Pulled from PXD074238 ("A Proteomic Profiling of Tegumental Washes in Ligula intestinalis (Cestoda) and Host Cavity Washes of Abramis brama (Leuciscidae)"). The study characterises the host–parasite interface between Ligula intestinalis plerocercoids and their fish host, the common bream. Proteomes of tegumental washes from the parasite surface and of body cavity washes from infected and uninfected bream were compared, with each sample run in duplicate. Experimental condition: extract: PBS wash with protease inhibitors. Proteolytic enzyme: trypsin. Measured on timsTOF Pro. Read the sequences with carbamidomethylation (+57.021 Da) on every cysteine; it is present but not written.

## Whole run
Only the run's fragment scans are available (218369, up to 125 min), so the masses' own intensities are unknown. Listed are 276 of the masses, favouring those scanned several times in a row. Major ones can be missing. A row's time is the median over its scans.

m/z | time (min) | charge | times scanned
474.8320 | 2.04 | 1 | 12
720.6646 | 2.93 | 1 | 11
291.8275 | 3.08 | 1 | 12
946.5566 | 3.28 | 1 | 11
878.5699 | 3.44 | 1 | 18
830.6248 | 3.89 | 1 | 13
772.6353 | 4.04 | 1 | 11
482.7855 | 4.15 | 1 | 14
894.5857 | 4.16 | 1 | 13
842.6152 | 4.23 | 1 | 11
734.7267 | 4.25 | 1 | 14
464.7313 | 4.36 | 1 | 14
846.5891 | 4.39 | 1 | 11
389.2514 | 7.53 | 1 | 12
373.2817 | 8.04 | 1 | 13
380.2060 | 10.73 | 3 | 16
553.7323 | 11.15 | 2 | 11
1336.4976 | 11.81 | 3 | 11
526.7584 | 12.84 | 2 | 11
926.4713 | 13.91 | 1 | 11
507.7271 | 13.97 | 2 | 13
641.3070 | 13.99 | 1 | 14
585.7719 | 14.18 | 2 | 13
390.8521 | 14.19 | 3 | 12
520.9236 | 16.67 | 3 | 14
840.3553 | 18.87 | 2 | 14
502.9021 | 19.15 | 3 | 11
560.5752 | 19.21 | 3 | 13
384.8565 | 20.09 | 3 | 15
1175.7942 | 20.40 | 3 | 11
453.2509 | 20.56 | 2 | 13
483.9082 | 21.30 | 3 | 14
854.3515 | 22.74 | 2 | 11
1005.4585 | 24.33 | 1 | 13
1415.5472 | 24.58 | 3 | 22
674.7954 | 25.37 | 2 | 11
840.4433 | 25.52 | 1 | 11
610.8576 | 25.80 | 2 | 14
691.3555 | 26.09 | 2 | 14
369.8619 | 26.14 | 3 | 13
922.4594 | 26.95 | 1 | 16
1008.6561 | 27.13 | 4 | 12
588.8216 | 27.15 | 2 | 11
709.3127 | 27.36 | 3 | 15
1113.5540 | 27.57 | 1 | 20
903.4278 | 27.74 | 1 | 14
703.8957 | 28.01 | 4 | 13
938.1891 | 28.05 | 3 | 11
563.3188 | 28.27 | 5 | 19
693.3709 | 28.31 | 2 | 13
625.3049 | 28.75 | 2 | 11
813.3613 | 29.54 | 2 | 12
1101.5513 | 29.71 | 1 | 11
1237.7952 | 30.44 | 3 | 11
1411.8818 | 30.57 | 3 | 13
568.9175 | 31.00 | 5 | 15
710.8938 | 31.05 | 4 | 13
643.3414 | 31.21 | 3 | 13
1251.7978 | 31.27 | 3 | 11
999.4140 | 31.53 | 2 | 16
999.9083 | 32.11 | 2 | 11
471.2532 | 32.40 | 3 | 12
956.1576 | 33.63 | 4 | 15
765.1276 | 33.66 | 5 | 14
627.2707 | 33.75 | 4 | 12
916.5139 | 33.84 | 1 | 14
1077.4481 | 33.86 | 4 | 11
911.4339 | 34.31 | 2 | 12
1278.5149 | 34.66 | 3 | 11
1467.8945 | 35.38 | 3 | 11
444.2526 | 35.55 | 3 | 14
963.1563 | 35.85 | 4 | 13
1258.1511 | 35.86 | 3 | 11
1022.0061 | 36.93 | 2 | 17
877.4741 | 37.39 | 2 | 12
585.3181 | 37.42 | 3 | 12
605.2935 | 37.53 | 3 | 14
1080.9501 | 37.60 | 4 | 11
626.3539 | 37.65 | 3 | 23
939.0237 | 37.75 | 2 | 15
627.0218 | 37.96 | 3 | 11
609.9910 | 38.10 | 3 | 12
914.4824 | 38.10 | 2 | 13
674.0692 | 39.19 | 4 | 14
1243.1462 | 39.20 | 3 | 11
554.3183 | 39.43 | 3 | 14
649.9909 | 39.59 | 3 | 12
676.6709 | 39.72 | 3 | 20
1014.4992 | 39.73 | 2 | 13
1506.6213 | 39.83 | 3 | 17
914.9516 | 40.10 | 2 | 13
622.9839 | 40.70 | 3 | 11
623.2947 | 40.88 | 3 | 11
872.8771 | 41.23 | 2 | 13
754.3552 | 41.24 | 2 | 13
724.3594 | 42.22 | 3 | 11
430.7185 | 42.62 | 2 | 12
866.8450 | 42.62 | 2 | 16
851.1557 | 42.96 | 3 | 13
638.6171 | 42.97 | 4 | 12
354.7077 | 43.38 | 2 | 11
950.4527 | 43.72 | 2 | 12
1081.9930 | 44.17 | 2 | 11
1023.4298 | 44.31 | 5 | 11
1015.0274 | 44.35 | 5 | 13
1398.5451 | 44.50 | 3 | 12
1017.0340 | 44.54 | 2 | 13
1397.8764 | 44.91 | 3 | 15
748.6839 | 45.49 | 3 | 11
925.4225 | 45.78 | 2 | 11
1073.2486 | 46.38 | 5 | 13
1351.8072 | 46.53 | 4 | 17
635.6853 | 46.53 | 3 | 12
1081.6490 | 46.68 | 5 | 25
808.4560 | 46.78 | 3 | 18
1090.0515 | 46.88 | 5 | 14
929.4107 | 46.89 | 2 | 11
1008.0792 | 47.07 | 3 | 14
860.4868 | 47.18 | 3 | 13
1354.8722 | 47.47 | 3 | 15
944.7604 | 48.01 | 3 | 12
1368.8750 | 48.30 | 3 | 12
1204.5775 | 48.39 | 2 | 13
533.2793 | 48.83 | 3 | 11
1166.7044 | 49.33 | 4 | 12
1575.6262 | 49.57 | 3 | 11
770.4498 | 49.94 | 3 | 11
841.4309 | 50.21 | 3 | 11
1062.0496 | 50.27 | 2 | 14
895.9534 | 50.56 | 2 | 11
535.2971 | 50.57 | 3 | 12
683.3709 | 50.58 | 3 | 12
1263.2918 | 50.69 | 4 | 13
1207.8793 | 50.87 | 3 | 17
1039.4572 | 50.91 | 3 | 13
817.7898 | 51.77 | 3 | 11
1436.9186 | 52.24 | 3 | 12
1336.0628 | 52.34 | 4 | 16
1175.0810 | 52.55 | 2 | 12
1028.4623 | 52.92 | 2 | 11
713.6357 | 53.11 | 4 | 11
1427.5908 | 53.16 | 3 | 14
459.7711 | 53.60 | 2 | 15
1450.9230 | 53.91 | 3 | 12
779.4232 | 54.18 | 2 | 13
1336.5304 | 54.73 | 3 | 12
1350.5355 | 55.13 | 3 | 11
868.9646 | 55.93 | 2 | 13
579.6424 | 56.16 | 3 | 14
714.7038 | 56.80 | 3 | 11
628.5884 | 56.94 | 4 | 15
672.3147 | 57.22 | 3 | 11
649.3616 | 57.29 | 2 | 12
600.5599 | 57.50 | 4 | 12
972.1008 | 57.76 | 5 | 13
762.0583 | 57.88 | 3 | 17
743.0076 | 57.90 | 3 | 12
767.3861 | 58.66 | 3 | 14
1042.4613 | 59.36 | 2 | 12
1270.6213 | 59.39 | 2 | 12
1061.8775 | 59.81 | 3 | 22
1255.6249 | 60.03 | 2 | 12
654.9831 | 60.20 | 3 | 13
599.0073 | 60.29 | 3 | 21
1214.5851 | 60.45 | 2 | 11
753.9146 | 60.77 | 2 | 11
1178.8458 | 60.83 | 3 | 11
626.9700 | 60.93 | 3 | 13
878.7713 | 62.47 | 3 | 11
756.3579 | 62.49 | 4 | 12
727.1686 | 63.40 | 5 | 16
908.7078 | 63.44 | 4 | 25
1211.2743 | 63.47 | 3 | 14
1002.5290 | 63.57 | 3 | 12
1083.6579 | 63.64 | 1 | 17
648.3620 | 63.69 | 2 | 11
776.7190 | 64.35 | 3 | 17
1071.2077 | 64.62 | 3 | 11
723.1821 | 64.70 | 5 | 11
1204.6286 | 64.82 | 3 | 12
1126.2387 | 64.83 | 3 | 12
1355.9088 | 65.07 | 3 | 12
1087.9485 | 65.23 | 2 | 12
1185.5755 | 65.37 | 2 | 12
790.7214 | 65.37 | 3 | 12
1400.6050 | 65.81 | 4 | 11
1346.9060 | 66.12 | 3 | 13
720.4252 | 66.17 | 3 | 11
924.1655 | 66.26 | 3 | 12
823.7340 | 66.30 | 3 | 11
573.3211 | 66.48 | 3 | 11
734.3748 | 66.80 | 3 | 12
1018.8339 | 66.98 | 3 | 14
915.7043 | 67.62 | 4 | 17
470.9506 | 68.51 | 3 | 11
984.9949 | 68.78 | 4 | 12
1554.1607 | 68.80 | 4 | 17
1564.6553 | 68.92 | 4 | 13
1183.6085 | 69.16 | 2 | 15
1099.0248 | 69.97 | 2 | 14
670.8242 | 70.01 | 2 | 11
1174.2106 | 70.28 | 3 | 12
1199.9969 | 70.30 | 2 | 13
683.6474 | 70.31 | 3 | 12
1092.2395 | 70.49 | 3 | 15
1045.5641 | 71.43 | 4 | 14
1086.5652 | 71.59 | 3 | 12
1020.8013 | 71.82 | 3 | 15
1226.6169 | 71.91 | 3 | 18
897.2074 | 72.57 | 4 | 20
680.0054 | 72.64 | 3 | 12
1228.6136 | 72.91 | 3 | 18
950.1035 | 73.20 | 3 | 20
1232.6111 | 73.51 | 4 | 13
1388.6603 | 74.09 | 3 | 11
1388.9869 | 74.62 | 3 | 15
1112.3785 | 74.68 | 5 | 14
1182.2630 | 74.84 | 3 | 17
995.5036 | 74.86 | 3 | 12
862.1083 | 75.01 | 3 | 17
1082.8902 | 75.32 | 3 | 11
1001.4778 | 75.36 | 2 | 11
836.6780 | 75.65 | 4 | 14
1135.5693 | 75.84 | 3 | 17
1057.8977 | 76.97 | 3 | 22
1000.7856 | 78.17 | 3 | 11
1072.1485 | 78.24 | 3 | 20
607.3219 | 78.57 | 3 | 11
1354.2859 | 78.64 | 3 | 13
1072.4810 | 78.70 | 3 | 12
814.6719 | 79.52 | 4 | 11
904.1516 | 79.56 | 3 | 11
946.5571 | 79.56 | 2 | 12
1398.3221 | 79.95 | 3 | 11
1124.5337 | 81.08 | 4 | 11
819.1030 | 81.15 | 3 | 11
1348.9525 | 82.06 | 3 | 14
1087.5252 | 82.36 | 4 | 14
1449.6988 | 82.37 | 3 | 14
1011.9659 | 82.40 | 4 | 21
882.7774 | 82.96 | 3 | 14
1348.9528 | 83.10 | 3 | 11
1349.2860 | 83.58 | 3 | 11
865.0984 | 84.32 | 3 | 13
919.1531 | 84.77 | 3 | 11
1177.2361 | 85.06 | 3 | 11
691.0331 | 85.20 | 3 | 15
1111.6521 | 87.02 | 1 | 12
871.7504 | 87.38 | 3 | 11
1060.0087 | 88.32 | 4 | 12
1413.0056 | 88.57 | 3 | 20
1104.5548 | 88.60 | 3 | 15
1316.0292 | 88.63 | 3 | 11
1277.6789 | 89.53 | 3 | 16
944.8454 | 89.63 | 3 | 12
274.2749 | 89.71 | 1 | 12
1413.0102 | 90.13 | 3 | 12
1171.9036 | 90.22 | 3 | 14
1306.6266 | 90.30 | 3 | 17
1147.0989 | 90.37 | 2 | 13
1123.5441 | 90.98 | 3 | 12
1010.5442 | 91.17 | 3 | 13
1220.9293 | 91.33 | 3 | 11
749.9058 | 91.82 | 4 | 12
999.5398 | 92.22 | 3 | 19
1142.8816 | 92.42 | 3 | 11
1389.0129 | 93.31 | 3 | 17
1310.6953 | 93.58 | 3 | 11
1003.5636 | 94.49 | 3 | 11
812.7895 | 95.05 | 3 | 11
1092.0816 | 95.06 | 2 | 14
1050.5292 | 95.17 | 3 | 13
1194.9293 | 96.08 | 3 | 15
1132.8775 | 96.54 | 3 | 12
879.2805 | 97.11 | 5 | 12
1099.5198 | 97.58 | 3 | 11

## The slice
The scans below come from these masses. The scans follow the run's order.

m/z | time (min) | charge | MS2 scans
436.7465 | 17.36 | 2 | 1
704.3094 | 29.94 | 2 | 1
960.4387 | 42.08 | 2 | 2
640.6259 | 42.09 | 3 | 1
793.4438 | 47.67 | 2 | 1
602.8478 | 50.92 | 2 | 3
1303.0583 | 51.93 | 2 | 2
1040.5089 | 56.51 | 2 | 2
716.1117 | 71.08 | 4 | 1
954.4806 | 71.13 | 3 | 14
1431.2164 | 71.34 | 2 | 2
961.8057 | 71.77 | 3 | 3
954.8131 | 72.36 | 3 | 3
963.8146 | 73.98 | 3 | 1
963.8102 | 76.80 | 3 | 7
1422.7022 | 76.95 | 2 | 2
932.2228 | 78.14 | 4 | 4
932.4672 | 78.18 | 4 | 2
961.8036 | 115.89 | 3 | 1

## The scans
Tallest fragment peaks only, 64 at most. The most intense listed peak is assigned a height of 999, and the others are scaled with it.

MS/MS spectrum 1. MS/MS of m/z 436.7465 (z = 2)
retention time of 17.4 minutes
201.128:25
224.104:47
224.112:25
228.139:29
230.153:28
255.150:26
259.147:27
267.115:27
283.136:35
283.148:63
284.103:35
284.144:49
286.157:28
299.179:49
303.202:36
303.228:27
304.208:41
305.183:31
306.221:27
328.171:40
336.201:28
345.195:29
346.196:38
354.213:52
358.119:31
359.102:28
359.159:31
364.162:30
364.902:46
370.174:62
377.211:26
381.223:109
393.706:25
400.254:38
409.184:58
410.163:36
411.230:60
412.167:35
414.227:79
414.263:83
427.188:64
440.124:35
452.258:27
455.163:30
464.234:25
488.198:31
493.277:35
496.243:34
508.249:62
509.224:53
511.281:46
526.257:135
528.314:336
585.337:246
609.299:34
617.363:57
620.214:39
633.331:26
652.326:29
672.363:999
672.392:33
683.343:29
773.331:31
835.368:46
Suggested sequence: SLSGPQGVK, 0.95
Peak assignments: 303.202 y3; 328.171 y7-NH3++; 370.174 SGPQ internal; 414.227 y4-NH3; 511.281 y5-NH3; 528.314 y5; 585.337 y6; 609.299 b7-H2O; 672.363 y7

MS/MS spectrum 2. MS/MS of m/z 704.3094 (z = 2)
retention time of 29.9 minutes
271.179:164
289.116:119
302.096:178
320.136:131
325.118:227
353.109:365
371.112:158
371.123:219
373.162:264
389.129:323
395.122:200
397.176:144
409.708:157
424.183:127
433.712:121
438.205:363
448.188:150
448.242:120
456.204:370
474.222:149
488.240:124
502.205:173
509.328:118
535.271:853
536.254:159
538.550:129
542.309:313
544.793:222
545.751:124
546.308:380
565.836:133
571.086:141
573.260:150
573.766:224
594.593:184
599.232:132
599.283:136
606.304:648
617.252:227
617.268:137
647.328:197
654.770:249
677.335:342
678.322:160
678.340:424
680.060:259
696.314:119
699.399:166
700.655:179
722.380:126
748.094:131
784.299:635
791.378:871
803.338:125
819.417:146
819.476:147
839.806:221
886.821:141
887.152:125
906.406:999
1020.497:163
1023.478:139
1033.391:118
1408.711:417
Suggested sequence: EDGSLDNAASCLR, 0.99
Peak assignments: 271.179 y2-NH3; 302.096 b3; 371.123 b4-H2O; 389.129 b4; 448.242 y3; 502.205 b5; 535.271 y4; 573.766 y11-NH3++; 599.232 b6-H2O; 606.304 y5; 617.252 b6; 677.335 y6; 784.299 b8-H2O; 791.378 y7; 906.406 y8

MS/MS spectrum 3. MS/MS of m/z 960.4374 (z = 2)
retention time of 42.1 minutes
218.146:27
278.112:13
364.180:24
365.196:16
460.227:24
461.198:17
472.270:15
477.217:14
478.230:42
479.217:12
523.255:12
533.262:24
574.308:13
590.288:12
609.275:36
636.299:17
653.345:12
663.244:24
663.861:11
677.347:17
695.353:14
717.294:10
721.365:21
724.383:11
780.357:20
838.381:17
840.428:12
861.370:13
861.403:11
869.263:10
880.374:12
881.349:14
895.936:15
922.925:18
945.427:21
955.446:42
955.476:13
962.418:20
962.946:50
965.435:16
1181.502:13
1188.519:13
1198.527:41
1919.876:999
Suggested sequence: no confident match

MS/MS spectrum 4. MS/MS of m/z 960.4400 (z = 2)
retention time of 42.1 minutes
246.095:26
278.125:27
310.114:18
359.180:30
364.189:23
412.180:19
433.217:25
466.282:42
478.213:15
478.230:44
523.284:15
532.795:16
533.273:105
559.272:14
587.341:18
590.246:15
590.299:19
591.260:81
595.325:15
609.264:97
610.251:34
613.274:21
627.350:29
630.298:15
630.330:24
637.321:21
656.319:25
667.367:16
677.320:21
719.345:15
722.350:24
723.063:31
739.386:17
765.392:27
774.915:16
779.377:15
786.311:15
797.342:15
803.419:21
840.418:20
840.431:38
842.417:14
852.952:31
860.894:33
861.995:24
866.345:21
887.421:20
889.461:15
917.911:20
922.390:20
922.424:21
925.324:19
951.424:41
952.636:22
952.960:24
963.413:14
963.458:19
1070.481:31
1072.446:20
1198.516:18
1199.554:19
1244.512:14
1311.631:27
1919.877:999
Suggested sequence: unidentified

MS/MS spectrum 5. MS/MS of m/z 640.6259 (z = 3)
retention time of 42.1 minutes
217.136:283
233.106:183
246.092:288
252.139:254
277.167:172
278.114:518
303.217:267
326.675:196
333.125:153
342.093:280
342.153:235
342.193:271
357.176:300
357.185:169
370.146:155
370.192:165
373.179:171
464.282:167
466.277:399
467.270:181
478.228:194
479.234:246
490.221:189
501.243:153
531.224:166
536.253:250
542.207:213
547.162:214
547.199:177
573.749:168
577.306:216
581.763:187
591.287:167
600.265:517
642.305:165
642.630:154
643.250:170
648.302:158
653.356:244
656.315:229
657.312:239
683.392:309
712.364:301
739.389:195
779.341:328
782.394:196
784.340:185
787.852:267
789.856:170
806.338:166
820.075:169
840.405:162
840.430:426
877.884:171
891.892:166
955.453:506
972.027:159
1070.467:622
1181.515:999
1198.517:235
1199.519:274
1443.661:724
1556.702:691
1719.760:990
Suggested sequence: no peptide assigned

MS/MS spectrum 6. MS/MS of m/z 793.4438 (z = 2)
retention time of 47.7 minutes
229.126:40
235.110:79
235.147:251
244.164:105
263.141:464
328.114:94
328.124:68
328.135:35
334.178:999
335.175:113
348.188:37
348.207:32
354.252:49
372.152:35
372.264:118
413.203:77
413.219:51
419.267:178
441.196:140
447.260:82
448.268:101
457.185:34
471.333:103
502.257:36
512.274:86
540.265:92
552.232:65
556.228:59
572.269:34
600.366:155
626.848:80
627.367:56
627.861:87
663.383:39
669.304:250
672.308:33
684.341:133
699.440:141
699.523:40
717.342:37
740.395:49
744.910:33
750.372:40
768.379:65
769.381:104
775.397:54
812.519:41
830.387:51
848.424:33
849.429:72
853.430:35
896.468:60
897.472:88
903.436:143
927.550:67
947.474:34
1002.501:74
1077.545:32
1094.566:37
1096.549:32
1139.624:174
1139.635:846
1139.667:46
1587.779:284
Suggested sequence: VYALPDDLVEVKPK, 0.99
Peak assignments: 235.147 a2; 244.164 y2; 263.141 b2; 328.114 PDD internal; 334.178 b3; 354.252 y3-H2O; 372.264 y3; 419.267 a4; 441.196 LPDD internal; 447.260 b4; 471.333 y4; 540.265 PDDLV internal; 600.366 y5; 669.304 PDDLVE internal; 699.440 y6; 812.519 y7; 927.550 y8; 1139.635 y10

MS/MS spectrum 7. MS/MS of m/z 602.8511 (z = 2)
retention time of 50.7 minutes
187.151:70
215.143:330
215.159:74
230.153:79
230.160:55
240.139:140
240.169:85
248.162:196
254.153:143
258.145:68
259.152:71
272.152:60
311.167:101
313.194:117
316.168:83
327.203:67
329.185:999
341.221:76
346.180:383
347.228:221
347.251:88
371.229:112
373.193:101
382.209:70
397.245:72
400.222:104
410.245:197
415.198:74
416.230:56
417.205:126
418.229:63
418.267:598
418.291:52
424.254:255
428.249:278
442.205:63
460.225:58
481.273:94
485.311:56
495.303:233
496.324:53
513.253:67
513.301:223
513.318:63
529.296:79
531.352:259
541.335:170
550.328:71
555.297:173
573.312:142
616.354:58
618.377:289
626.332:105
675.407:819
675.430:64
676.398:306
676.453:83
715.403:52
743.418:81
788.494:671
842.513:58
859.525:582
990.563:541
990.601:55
Suggested sequence: TLMALGSIAVTK, 0.85 / TLMALGSLAVTK, 0.10
The sequence fits with Ile and with Leu.
Peak assignments for the leading candidate: 215.143 b2; 230.153 y2-H2O; 248.162 y2; 258.145 LGS internal; 316.168 LMA internal; 329.185 ALGS internal; 346.180 b3; 347.228 y3; 371.229 LGSI internal; 373.193 MALG internal; 418.267 y4; 531.352 y5; 618.377 y6; 675.407 y7; 788.494 y8; 842.513 y9-NH3; 859.525 y9; 990.563 y10

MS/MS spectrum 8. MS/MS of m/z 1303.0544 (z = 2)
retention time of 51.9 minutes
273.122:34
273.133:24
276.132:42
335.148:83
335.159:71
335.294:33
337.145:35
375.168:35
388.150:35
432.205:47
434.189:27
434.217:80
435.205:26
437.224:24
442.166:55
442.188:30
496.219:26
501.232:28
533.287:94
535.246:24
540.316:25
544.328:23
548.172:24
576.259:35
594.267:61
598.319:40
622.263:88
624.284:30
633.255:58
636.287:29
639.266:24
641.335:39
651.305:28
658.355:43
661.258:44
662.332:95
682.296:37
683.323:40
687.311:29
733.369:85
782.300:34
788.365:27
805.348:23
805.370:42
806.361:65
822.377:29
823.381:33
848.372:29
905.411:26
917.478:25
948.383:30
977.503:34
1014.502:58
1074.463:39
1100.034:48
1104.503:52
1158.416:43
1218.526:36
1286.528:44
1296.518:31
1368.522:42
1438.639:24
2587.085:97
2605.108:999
Suggested sequence: GNTWYTVCDAAFDQQDAEVVCR, 0.90
Peak assignments: 273.122 b3; 335.148 y2; 434.217 y3; 442.166 b4-NH3; 533.287 y4; 594.267 a5; 622.263 b5; 662.332 y5; 733.369 y6; 805.348 b7-NH3; 822.377 b7; 1104.503 y9; 2605.108 prec

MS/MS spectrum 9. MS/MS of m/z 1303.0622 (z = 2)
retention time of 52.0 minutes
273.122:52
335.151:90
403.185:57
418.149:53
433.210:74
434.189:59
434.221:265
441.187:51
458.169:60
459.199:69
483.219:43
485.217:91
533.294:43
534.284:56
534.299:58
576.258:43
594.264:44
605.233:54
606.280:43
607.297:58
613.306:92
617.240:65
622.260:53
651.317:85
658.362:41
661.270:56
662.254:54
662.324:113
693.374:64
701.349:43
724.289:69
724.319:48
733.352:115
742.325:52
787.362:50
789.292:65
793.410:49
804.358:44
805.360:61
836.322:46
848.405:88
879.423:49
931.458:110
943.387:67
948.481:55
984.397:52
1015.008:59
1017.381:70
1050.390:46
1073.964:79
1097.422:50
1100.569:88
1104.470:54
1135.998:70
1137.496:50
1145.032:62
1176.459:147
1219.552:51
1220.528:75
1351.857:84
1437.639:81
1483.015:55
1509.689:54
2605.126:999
Same precursor as scan 8 and at about the same time. Shared peaks include scan 8's b3, b5, y2, y3, y4, y5 and y6.
Suggested sequence: GNTWYTVCDAAFDQQDAEVVCR, 0.99
Peak assignments: 273.122 b3; 335.151 y2; 434.221 y3; 441.187 b4-H2O; 459.199 b4; 533.294 y4; 594.264 a5; 605.233 b5-NH3; 622.260 b5; 662.324 y5; 733.352 y6; 804.358 b7-H2O; 805.360 b7-NH3; 848.405 y7; 1073.964 y18++; 1097.422 b9; 1219.552 y10; 1437.639 y12; 2605.126 prec

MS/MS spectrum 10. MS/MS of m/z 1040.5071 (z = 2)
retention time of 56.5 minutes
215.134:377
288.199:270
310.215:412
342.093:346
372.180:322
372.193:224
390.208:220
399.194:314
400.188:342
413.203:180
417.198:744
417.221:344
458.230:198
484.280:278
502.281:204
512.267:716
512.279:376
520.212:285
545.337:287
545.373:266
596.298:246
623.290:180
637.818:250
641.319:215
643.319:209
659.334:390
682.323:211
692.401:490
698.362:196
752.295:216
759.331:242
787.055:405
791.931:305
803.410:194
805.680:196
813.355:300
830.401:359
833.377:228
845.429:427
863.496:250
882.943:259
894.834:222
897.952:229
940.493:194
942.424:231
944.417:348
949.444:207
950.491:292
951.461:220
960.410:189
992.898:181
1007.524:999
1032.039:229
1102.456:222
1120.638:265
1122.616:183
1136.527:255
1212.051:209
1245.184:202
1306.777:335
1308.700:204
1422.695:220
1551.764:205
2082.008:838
Suggested sequence: SDLTLEDGELGSGNFGTVLR, 0.90
Peak assignments: 288.199 y2; 399.194 b4-H2O; 417.198 b4; 512.267 b5-H2O; 545.337 y5; 641.319 b6-H2O; 659.334 b6; 692.401 y6; 813.355 b8-H2O; 882.943 y17++; 942.424 b9-H2O; 950.491 y9; 960.410 b9; 1007.524 y10

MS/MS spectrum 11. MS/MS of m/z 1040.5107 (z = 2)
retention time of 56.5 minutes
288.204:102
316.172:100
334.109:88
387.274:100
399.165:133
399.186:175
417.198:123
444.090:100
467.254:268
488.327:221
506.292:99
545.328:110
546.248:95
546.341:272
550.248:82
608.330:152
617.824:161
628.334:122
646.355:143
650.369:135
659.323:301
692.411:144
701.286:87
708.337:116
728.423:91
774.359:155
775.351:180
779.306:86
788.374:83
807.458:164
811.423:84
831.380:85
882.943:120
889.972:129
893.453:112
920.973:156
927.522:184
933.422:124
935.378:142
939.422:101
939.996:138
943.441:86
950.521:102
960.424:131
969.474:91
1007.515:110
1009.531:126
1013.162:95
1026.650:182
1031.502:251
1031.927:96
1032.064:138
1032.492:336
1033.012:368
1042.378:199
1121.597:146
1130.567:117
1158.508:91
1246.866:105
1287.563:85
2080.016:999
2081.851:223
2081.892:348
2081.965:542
Same precursor as scan 10 and at about the same time. The peaks in common include scan 10's b4, b6, b9, y2, y6, y10 and y17++.
Suggested sequence: SDLTLEDGELGSGNFGTVLR, 0.99
Peak assignments: 288.204 y2; 387.274 y3; 399.186 b4-H2O; 417.198 b4; 488.327 y4; 659.323 b6; 692.411 y6; 774.359 b7; 831.380 b8; 882.943 y17++; 950.521 y9; 960.424 b9; 1007.515 y10; 1031.502 prec-H2O++

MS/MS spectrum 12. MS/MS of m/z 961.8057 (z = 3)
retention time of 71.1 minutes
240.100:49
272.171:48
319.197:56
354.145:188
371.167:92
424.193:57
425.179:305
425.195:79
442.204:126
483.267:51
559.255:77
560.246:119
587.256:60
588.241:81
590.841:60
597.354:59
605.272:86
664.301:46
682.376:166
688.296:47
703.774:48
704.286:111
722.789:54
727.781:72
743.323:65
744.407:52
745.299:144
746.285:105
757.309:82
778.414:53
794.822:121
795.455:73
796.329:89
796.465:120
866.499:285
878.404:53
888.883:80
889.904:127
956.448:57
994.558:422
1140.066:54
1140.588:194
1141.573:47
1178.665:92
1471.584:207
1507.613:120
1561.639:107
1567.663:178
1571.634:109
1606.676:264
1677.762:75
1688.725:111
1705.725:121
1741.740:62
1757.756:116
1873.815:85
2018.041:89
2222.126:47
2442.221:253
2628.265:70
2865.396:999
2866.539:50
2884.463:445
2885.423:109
Suggested sequence: QQNAYGGFSSTQDTVVALQALSLYATK and a sodium ion in place of a proton (+21.982 Da), position not fixed by the fragments, 0.90
Peak assignments: 240.100 b2-NH3; 319.197 y3; 354.145 b3-NH3; 371.167 b3; 424.193 b4-H2O; 425.179 b4-NH3; 442.204 b4; 587.256 b5-H2O; 588.241 b5-NH3; 605.272 b5; 682.376 y6; 795.455 y7; 866.499 y8; 994.558 y9; 1140.066 y22++; 1178.665 y11; 1507.613 b14; 1606.676 b15; 1688.725 b16-NH3; 1705.725 b16; 2018.041 y19; 2222.126 y21; 2442.221 y23

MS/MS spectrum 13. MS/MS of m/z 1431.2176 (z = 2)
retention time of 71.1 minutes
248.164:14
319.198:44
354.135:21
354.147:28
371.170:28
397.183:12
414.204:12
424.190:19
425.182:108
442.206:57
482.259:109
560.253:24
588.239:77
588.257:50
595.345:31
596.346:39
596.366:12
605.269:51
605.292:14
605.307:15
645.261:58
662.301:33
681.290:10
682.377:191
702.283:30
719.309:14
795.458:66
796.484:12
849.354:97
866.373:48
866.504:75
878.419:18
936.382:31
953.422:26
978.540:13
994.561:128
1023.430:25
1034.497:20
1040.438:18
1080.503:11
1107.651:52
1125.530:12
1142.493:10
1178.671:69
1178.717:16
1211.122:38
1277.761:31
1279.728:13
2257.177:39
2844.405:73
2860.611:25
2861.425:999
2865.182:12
Against scan 12, the neutral mass is about 21.97 Da lighter. Recurring here: scan 12's b4, b5, y3, y6, y7, y8, y9 and y11.
Suggested sequence: QQNAYGGFSSTQDTVVALQALSLYATK, 0.99
Peak assignments: 248.164 y2; 319.198 y3; 354.135 b3-NH3; 371.170 b3; 424.190 b4-H2O; 425.182 b4-NH3; 442.206 b4; 482.259 y4; 588.239 b5-NH3; 595.345 y5; 605.269 b5; 645.261 b6-NH3; 662.301 b6; 682.377 y6; 702.283 b7-NH3; 719.309 b7; 795.458 y7; 849.354 b8-NH3; 866.373 b8; 866.504 y8; 936.382 b9-NH3; 953.422 b9; 994.561 y9; 1023.430 b10-NH3; 1040.438 b10; 1107.651 y10; 1178.671 y11; 1277.761 y12; 2257.177 y22; 2861.425 prec

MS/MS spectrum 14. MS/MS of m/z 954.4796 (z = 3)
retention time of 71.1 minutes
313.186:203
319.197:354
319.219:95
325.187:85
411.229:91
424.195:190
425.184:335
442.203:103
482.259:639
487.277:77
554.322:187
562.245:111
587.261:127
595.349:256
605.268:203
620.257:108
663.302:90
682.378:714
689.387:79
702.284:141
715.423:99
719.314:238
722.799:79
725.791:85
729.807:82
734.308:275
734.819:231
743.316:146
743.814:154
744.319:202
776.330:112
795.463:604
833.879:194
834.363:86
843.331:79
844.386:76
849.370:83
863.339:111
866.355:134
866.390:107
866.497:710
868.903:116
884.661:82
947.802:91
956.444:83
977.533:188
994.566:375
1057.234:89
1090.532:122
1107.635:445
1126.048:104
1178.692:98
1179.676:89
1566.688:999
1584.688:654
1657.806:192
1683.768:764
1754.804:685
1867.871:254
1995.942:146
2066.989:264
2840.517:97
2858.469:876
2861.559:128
Same neutral mass as scan 13, in a different charge state and at about the same time. The peaks in common include that scan's y4, y5, y6, y7, y8, y9, y10 and y11.
Suggested sequence: QQNAYGGFSSTQDTVVALQALSLYATK, 0.99
Peak assignments: 313.186 ALQ internal; 319.197 y3; 424.195 b4-H2O; 425.184 b4-NH3; 442.203 b4; 482.259 y4; 554.322 y10++; 587.261 b5-H2O; 595.349 y5; 605.268 b5; 682.378 y6; 702.284 b7-NH3; 719.314 b7; 795.463 y7; 849.370 b8-NH3; 866.390 b8; 866.497 y8; 977.533 y9-NH3; 994.566 y9; 1107.635 y10; 1178.692 y11; 1566.688 b15-H2O; 1584.688 b15; 1683.768 b16; 1754.804 b17; 1867.871 b18; 1995.942 b19; 2066.989 b20

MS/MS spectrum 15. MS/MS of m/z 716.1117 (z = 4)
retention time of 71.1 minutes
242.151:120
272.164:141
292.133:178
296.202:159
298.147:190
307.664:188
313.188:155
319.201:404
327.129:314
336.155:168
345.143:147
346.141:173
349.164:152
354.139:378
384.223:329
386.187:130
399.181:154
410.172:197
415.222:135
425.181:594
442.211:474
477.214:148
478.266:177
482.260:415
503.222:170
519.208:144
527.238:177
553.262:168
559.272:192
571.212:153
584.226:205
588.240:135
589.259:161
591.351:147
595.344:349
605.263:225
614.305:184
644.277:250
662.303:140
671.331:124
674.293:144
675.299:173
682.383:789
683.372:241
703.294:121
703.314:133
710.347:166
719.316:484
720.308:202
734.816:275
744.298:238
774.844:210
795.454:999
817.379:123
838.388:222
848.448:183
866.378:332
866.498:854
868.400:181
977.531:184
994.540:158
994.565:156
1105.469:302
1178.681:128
The same neutral mass as scan 14, at another charge and at about the same time. Shared peaks include scan 14's y3, y4, y5, y6, y7, y8, y9 and y11.
Suggested sequence: QQNAYGGFSSTQDTVVALQALSLYATK, 0.90
Peak assignments: 242.151 LQ internal; 313.188 ALQ internal; 319.201 y3; 327.129 TQD-H2O internal; 336.155 YAT internal; 345.143 TQD internal; 354.139 b3-NH3; 384.223 ALQA internal; 415.222 DTVV internal; 425.181 b4-NH3; 442.211 b4; 482.260 y4; 588.240 b5-NH3; 595.344 y5; 605.263 b5; 644.277 b6-H2O; 682.383 y6; 719.316 b7; 795.454 y7; 838.388 a8; 866.378 b8; 866.498 y8; 977.531 y9-NH3; 994.565 y9; 1178.681 y11

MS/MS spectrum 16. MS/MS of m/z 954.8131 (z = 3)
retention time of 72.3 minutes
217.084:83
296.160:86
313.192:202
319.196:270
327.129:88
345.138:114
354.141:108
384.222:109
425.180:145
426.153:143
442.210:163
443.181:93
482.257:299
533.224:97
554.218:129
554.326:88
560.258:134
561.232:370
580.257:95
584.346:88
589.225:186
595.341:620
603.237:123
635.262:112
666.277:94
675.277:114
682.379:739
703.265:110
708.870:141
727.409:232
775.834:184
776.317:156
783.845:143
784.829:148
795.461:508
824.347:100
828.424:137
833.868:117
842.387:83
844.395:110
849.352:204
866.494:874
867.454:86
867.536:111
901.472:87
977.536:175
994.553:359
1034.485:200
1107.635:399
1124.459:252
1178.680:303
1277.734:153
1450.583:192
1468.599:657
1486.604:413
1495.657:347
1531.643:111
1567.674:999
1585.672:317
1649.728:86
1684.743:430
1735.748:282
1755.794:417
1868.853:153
Relative to scan 13, the neutral mass is about 1.00 Da heavier. Recurring here: scan 13's y5, y6, y7, y8, y9, y10, y11 and y12.
Suggested sequence: QQN(+0.98)AYGGFSSTQDTVVALQALSLYATK, 0.55 / QQ(+0.98)NAYGGFSSTQDTVVALQALSLYATK, 0.30
Too few site-determining ions to place the modification firmly.
Peak assignments for the leading candidate: 319.196 y3; 327.129 TQD-H2O internal; 345.138 TQD internal; 354.141 b3-H2O; 384.222 ALQA internal; 425.180 b4-H2O; 443.181 b4; 482.257 y4; 554.326 y10++; 589.225 b5-NH3; 595.341 y5; 682.379 y6; 703.265 b7-NH3; 795.461 y7; 849.352 b8-H2O; 866.494 y8; 977.536 y9-NH3; 994.553 y9; 1107.635 y10; 1124.459 b11-H2O; 1178.680 y11; 1277.734 y12; 1468.599 b14-H2O; 1486.604 b14; 1567.674 b15-H2O; 1585.672 b15; 1684.743 b16; 1755.794 b17; 1868.853 b18

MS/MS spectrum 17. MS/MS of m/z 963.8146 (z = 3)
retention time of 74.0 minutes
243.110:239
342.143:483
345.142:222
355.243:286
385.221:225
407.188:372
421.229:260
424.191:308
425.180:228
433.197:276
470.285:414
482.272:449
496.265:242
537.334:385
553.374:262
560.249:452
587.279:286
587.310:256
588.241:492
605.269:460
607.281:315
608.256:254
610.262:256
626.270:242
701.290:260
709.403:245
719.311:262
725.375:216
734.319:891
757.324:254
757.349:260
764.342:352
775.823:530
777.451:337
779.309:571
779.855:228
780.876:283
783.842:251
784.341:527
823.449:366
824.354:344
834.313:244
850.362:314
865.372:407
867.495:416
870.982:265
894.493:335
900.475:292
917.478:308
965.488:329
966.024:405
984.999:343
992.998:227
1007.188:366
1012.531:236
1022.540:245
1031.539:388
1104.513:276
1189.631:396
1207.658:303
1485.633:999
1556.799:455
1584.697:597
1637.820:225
Suggested sequence: QQNAYGGFSSTQDTVVALQALSLYATK(+27.99), 0.30
Peak assignments: 345.142 TQD internal; 424.191 b4-H2O; 425.180 b4-NH3; 588.241 b5-NH3; 605.269 b5; 719.311 b7; 823.449 y7; 894.493 y8; 1012.531 y19++; 1022.540 y9; 1485.633 b14; 1584.697 b15

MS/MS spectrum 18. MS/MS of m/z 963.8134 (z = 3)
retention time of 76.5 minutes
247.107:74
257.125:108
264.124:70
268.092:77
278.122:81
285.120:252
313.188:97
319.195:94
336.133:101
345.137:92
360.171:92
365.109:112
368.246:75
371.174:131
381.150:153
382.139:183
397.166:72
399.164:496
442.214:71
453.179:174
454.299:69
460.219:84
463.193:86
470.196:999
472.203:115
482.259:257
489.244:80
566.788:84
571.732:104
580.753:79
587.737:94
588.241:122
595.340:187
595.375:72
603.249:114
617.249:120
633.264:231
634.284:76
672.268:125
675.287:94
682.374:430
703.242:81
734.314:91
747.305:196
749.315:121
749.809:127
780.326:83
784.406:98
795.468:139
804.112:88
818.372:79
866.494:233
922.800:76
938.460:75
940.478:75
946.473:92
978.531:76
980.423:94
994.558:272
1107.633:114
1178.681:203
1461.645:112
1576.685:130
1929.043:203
Relative to scan 13, the neutral mass is about 28.00 Da heavier. Shared peaks include that scan's y4, y5, y6, y7, y8, y9, y10 and y11. Moved by the same mass: scan 13's b3 to 399.164, b4 to 470.196, b5 to 633.264, b7 to 747.305.
Suggested sequence: (+27.99)-QQNAYGGFSSTQDTVVALQALSLYATK, 0.90
Peak assignments: 257.125 a2; 268.092 b2-NH3; 285.120 b2; 313.188 ALQ internal; 319.195 y3; 345.137 TQD internal; 371.174 a3; 381.150 b3-H2O; 382.139 b3-NH3; 399.164 b3; 453.179 b4-NH3; 470.196 b4; 482.259 y4; 595.340 y5; 633.264 b5; 672.268 b6-H2O; 682.374 y6; 747.305 b7; 795.468 y7; 866.494 y8; 994.558 y9; 1107.633 y10; 1178.681 y11

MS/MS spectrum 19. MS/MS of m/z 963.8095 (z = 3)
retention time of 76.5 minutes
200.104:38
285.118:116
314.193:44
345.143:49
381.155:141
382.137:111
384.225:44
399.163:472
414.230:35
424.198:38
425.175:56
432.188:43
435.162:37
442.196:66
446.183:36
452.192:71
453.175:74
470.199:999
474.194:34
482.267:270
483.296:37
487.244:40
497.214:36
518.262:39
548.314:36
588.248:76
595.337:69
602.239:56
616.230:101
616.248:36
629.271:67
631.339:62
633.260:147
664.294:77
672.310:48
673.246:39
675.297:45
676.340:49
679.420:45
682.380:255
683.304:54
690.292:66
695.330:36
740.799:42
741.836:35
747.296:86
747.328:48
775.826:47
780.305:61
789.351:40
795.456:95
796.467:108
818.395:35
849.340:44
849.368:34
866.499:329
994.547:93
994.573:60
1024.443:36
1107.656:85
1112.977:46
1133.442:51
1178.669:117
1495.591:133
The same precursor as scan 18 and at about the same time. Recurring here: scan 18's y4, y5, y6, y7, y8, y9, y10 and y11.
Suggested sequence: (+27.99)-QQNAYGGFSSTQDTVVALQALSLYATK, 0.90
Peak assignments: 200.104 QA internal; 285.118 b2; 381.155 b3-H2O; 382.137 b3-NH3; 384.225 ALQA internal; 399.163 b3; 452.192 b4-H2O; 453.175 b4-NH3; 470.199 b4; 482.267 y4; 595.337 y5; 616.230 b5-NH3; 633.260 b5; 673.246 b6-NH3; 682.380 y6; 690.292 b6; 747.296 b7; 795.456 y7; 866.499 y8; 994.547 y9; 1107.656 y10; 1178.669 y11; 1495.591 b14-H2O

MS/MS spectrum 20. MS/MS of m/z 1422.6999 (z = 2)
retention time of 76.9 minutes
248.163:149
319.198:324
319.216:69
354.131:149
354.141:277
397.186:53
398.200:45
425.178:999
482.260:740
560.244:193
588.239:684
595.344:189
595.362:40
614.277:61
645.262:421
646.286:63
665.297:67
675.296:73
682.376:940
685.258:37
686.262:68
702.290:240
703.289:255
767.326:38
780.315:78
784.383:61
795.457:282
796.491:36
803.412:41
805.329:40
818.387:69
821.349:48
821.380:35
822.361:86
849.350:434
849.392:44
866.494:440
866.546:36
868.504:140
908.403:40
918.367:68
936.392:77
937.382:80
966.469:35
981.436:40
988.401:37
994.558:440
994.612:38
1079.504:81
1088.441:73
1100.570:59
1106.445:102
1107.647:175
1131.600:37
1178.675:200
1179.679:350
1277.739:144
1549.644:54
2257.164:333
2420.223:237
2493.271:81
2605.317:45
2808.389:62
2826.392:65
Compared with scan 14, this peptide measures about 17.03 Da lighter. Shared peaks include that scan's y4, y5, y6, y7, y8, y9, y10 and y11. Shifted by that mass: scan 14's b4 to 425.178, b5 to 588.239, b7 to 702.290, b8 to 849.350.
Suggested sequence: (-17.03)-QQNAYGGFSSTQDTVVALQALSLYATK, 0.99
Peak assignments: 248.163 y2; 319.198 y3; 354.141 b3; 425.178 b4; 482.260 y4; 560.244 a5; 588.239 b5; 595.344 y5; 645.262 b6; 682.376 y6; 685.258 b7-NH3; 702.290 b7; 795.457 y7; 849.350 b8; 866.494 y8; 918.367 b9-H2O; 936.392 b9; 994.558 y9; 1100.570 y21++; 1106.445 b11-H2O; 1107.647 y10; 1178.675 y11; 1277.739 y12; 1549.644 b15-H2O; 2257.164 y22; 2420.223 y23; 2605.317 y25

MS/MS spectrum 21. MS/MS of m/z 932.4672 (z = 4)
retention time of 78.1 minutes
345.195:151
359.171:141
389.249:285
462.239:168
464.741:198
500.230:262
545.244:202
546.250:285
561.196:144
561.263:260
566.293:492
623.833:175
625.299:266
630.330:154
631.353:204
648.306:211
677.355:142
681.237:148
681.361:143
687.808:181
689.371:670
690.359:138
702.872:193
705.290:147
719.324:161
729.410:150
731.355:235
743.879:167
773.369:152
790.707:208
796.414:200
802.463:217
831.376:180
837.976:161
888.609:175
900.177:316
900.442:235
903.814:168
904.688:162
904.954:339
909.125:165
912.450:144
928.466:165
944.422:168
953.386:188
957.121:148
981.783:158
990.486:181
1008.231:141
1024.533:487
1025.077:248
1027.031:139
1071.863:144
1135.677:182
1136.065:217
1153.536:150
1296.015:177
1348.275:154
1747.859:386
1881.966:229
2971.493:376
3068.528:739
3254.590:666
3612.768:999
Suggested sequence: IPNFWVTTFVNHPQ(+0.98)VSALLGEEDEEALHYLTR, 0.35 / IPN(+0.98)FWVTTFVNHPQVSALLGEEDEEALHYLTR, 0.05 / IPNFWVTTFVN(+0.98)HPQVSALLGEEDEEALHYLTR, 0.05
Too few site-determining ions to place the modification firmly.
Peak assignments for the leading candidate: 345.195 y5++; 389.249 y3; 566.293 y9++; 689.371 y5; 802.463 y6; 957.121 y25+++; 1027.031 b18++; 1136.065 y20++

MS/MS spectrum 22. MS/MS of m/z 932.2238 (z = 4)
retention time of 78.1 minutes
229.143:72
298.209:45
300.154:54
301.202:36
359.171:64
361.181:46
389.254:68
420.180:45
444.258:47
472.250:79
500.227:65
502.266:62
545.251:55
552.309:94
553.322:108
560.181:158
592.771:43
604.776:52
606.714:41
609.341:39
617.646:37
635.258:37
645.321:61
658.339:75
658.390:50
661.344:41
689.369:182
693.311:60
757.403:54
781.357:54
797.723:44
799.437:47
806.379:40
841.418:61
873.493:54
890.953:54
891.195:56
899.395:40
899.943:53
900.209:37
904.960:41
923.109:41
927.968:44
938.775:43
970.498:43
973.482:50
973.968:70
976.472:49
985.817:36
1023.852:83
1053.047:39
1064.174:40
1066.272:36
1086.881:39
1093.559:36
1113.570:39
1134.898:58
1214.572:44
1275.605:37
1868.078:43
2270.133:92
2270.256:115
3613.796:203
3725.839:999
Suggested sequence: IPNFWVTTFVNHPQVSALLGEEDEEALHYLTR, 0.90
Peak assignments: 300.154 LGE internal; 359.171 PNF internal; 389.254 y3; 444.258 a4; 472.250 b4; 545.251 PNFW internal; 552.309 y4; 658.339 b5; 689.369 y5; 757.403 b6; 781.357 y13++; 841.418 b14++; 873.493 y7; 890.953 b15++; 927.968 prec-NH3++++; 973.482 y17++; 1113.570 y9-H2O; 2270.133 y20; 3725.839 prec

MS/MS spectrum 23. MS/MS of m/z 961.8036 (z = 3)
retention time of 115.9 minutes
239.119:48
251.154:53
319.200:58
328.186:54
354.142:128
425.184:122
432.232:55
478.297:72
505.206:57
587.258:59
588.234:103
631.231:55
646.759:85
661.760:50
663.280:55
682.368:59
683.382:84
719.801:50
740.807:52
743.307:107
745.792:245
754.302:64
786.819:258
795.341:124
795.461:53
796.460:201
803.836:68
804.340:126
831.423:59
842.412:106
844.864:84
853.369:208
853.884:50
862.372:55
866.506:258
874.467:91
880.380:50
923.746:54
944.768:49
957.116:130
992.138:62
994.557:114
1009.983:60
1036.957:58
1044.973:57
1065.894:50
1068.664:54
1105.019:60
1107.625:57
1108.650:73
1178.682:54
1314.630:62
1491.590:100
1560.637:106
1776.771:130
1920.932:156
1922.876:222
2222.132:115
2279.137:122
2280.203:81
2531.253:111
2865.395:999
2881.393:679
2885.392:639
Suggested sequence: QQNAYGGFSSTQDTVVALQALSLYATK with a sodium ion in place of a proton (+21.982 Da); the site is not settled, 0.40
Peak assignments: 319.200 y3; 354.142 b3-NH3; 425.184 b4-NH3; 587.258 b5-H2O; 588.234 b5-NH3; 682.368 y6; 795.461 y7; 866.506 y8; 994.557 y9; 1107.625 y10; 1178.682 y11; 1776.771 b17; 2222.132 y21; 2279.137 y22

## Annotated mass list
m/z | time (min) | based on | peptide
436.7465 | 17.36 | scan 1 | SLSGPQGVK
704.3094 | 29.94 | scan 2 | EDGSLDNAASCLR
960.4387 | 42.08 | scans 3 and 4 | unknown
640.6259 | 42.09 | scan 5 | unknown
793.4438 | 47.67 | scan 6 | VYALPDDLVEVKPK
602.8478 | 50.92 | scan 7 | TLMALGSIAVTK
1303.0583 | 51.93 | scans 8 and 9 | GNTWYTVCDAAFDQQDAEVVCR
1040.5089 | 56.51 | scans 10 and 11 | SDLTLEDGELGSGNFGTVLR
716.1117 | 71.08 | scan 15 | QQNAYGGFSSTQDTVVALQALSLYATK
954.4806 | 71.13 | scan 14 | QQNAYGGFSSTQDTVVALQALSLYATK
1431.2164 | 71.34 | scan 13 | QQNAYGGFSSTQDTVVALQALSLYATK
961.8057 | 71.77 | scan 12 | QQNAYGGFSSTQDTVVALQALSLYATK and a sodium ion in place of a proton (+21.982 Da), position not fixed by the fragments
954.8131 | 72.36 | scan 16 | QQN(+0.98)AYGGFSSTQDTVVALQALSLYATK (site uncertain)
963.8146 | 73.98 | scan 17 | QQNAYGGFSSTQDTVVALQALSLYATK(+27.99) (only a guess)
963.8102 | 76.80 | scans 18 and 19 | (+27.99)-QQNAYGGFSSTQDTVVALQALSLYATK
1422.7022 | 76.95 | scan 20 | (-17.03)-QQNAYGGFSSTQDTVVALQALSLYATK
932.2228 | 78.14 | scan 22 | IPNFWVTTFVNHPQVSALLGEEDEEALHYLTR
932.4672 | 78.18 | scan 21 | IPNFWVTTFVNHPQ(+0.98)VSALLGEEDEEALHYLTR (only a guess)
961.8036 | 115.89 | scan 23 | QQNAYGGFSSTQDTVVALQALSLYATK, carrying a sodium ion in place of a proton (+21.982 Da) at an undetermined site (only a guess)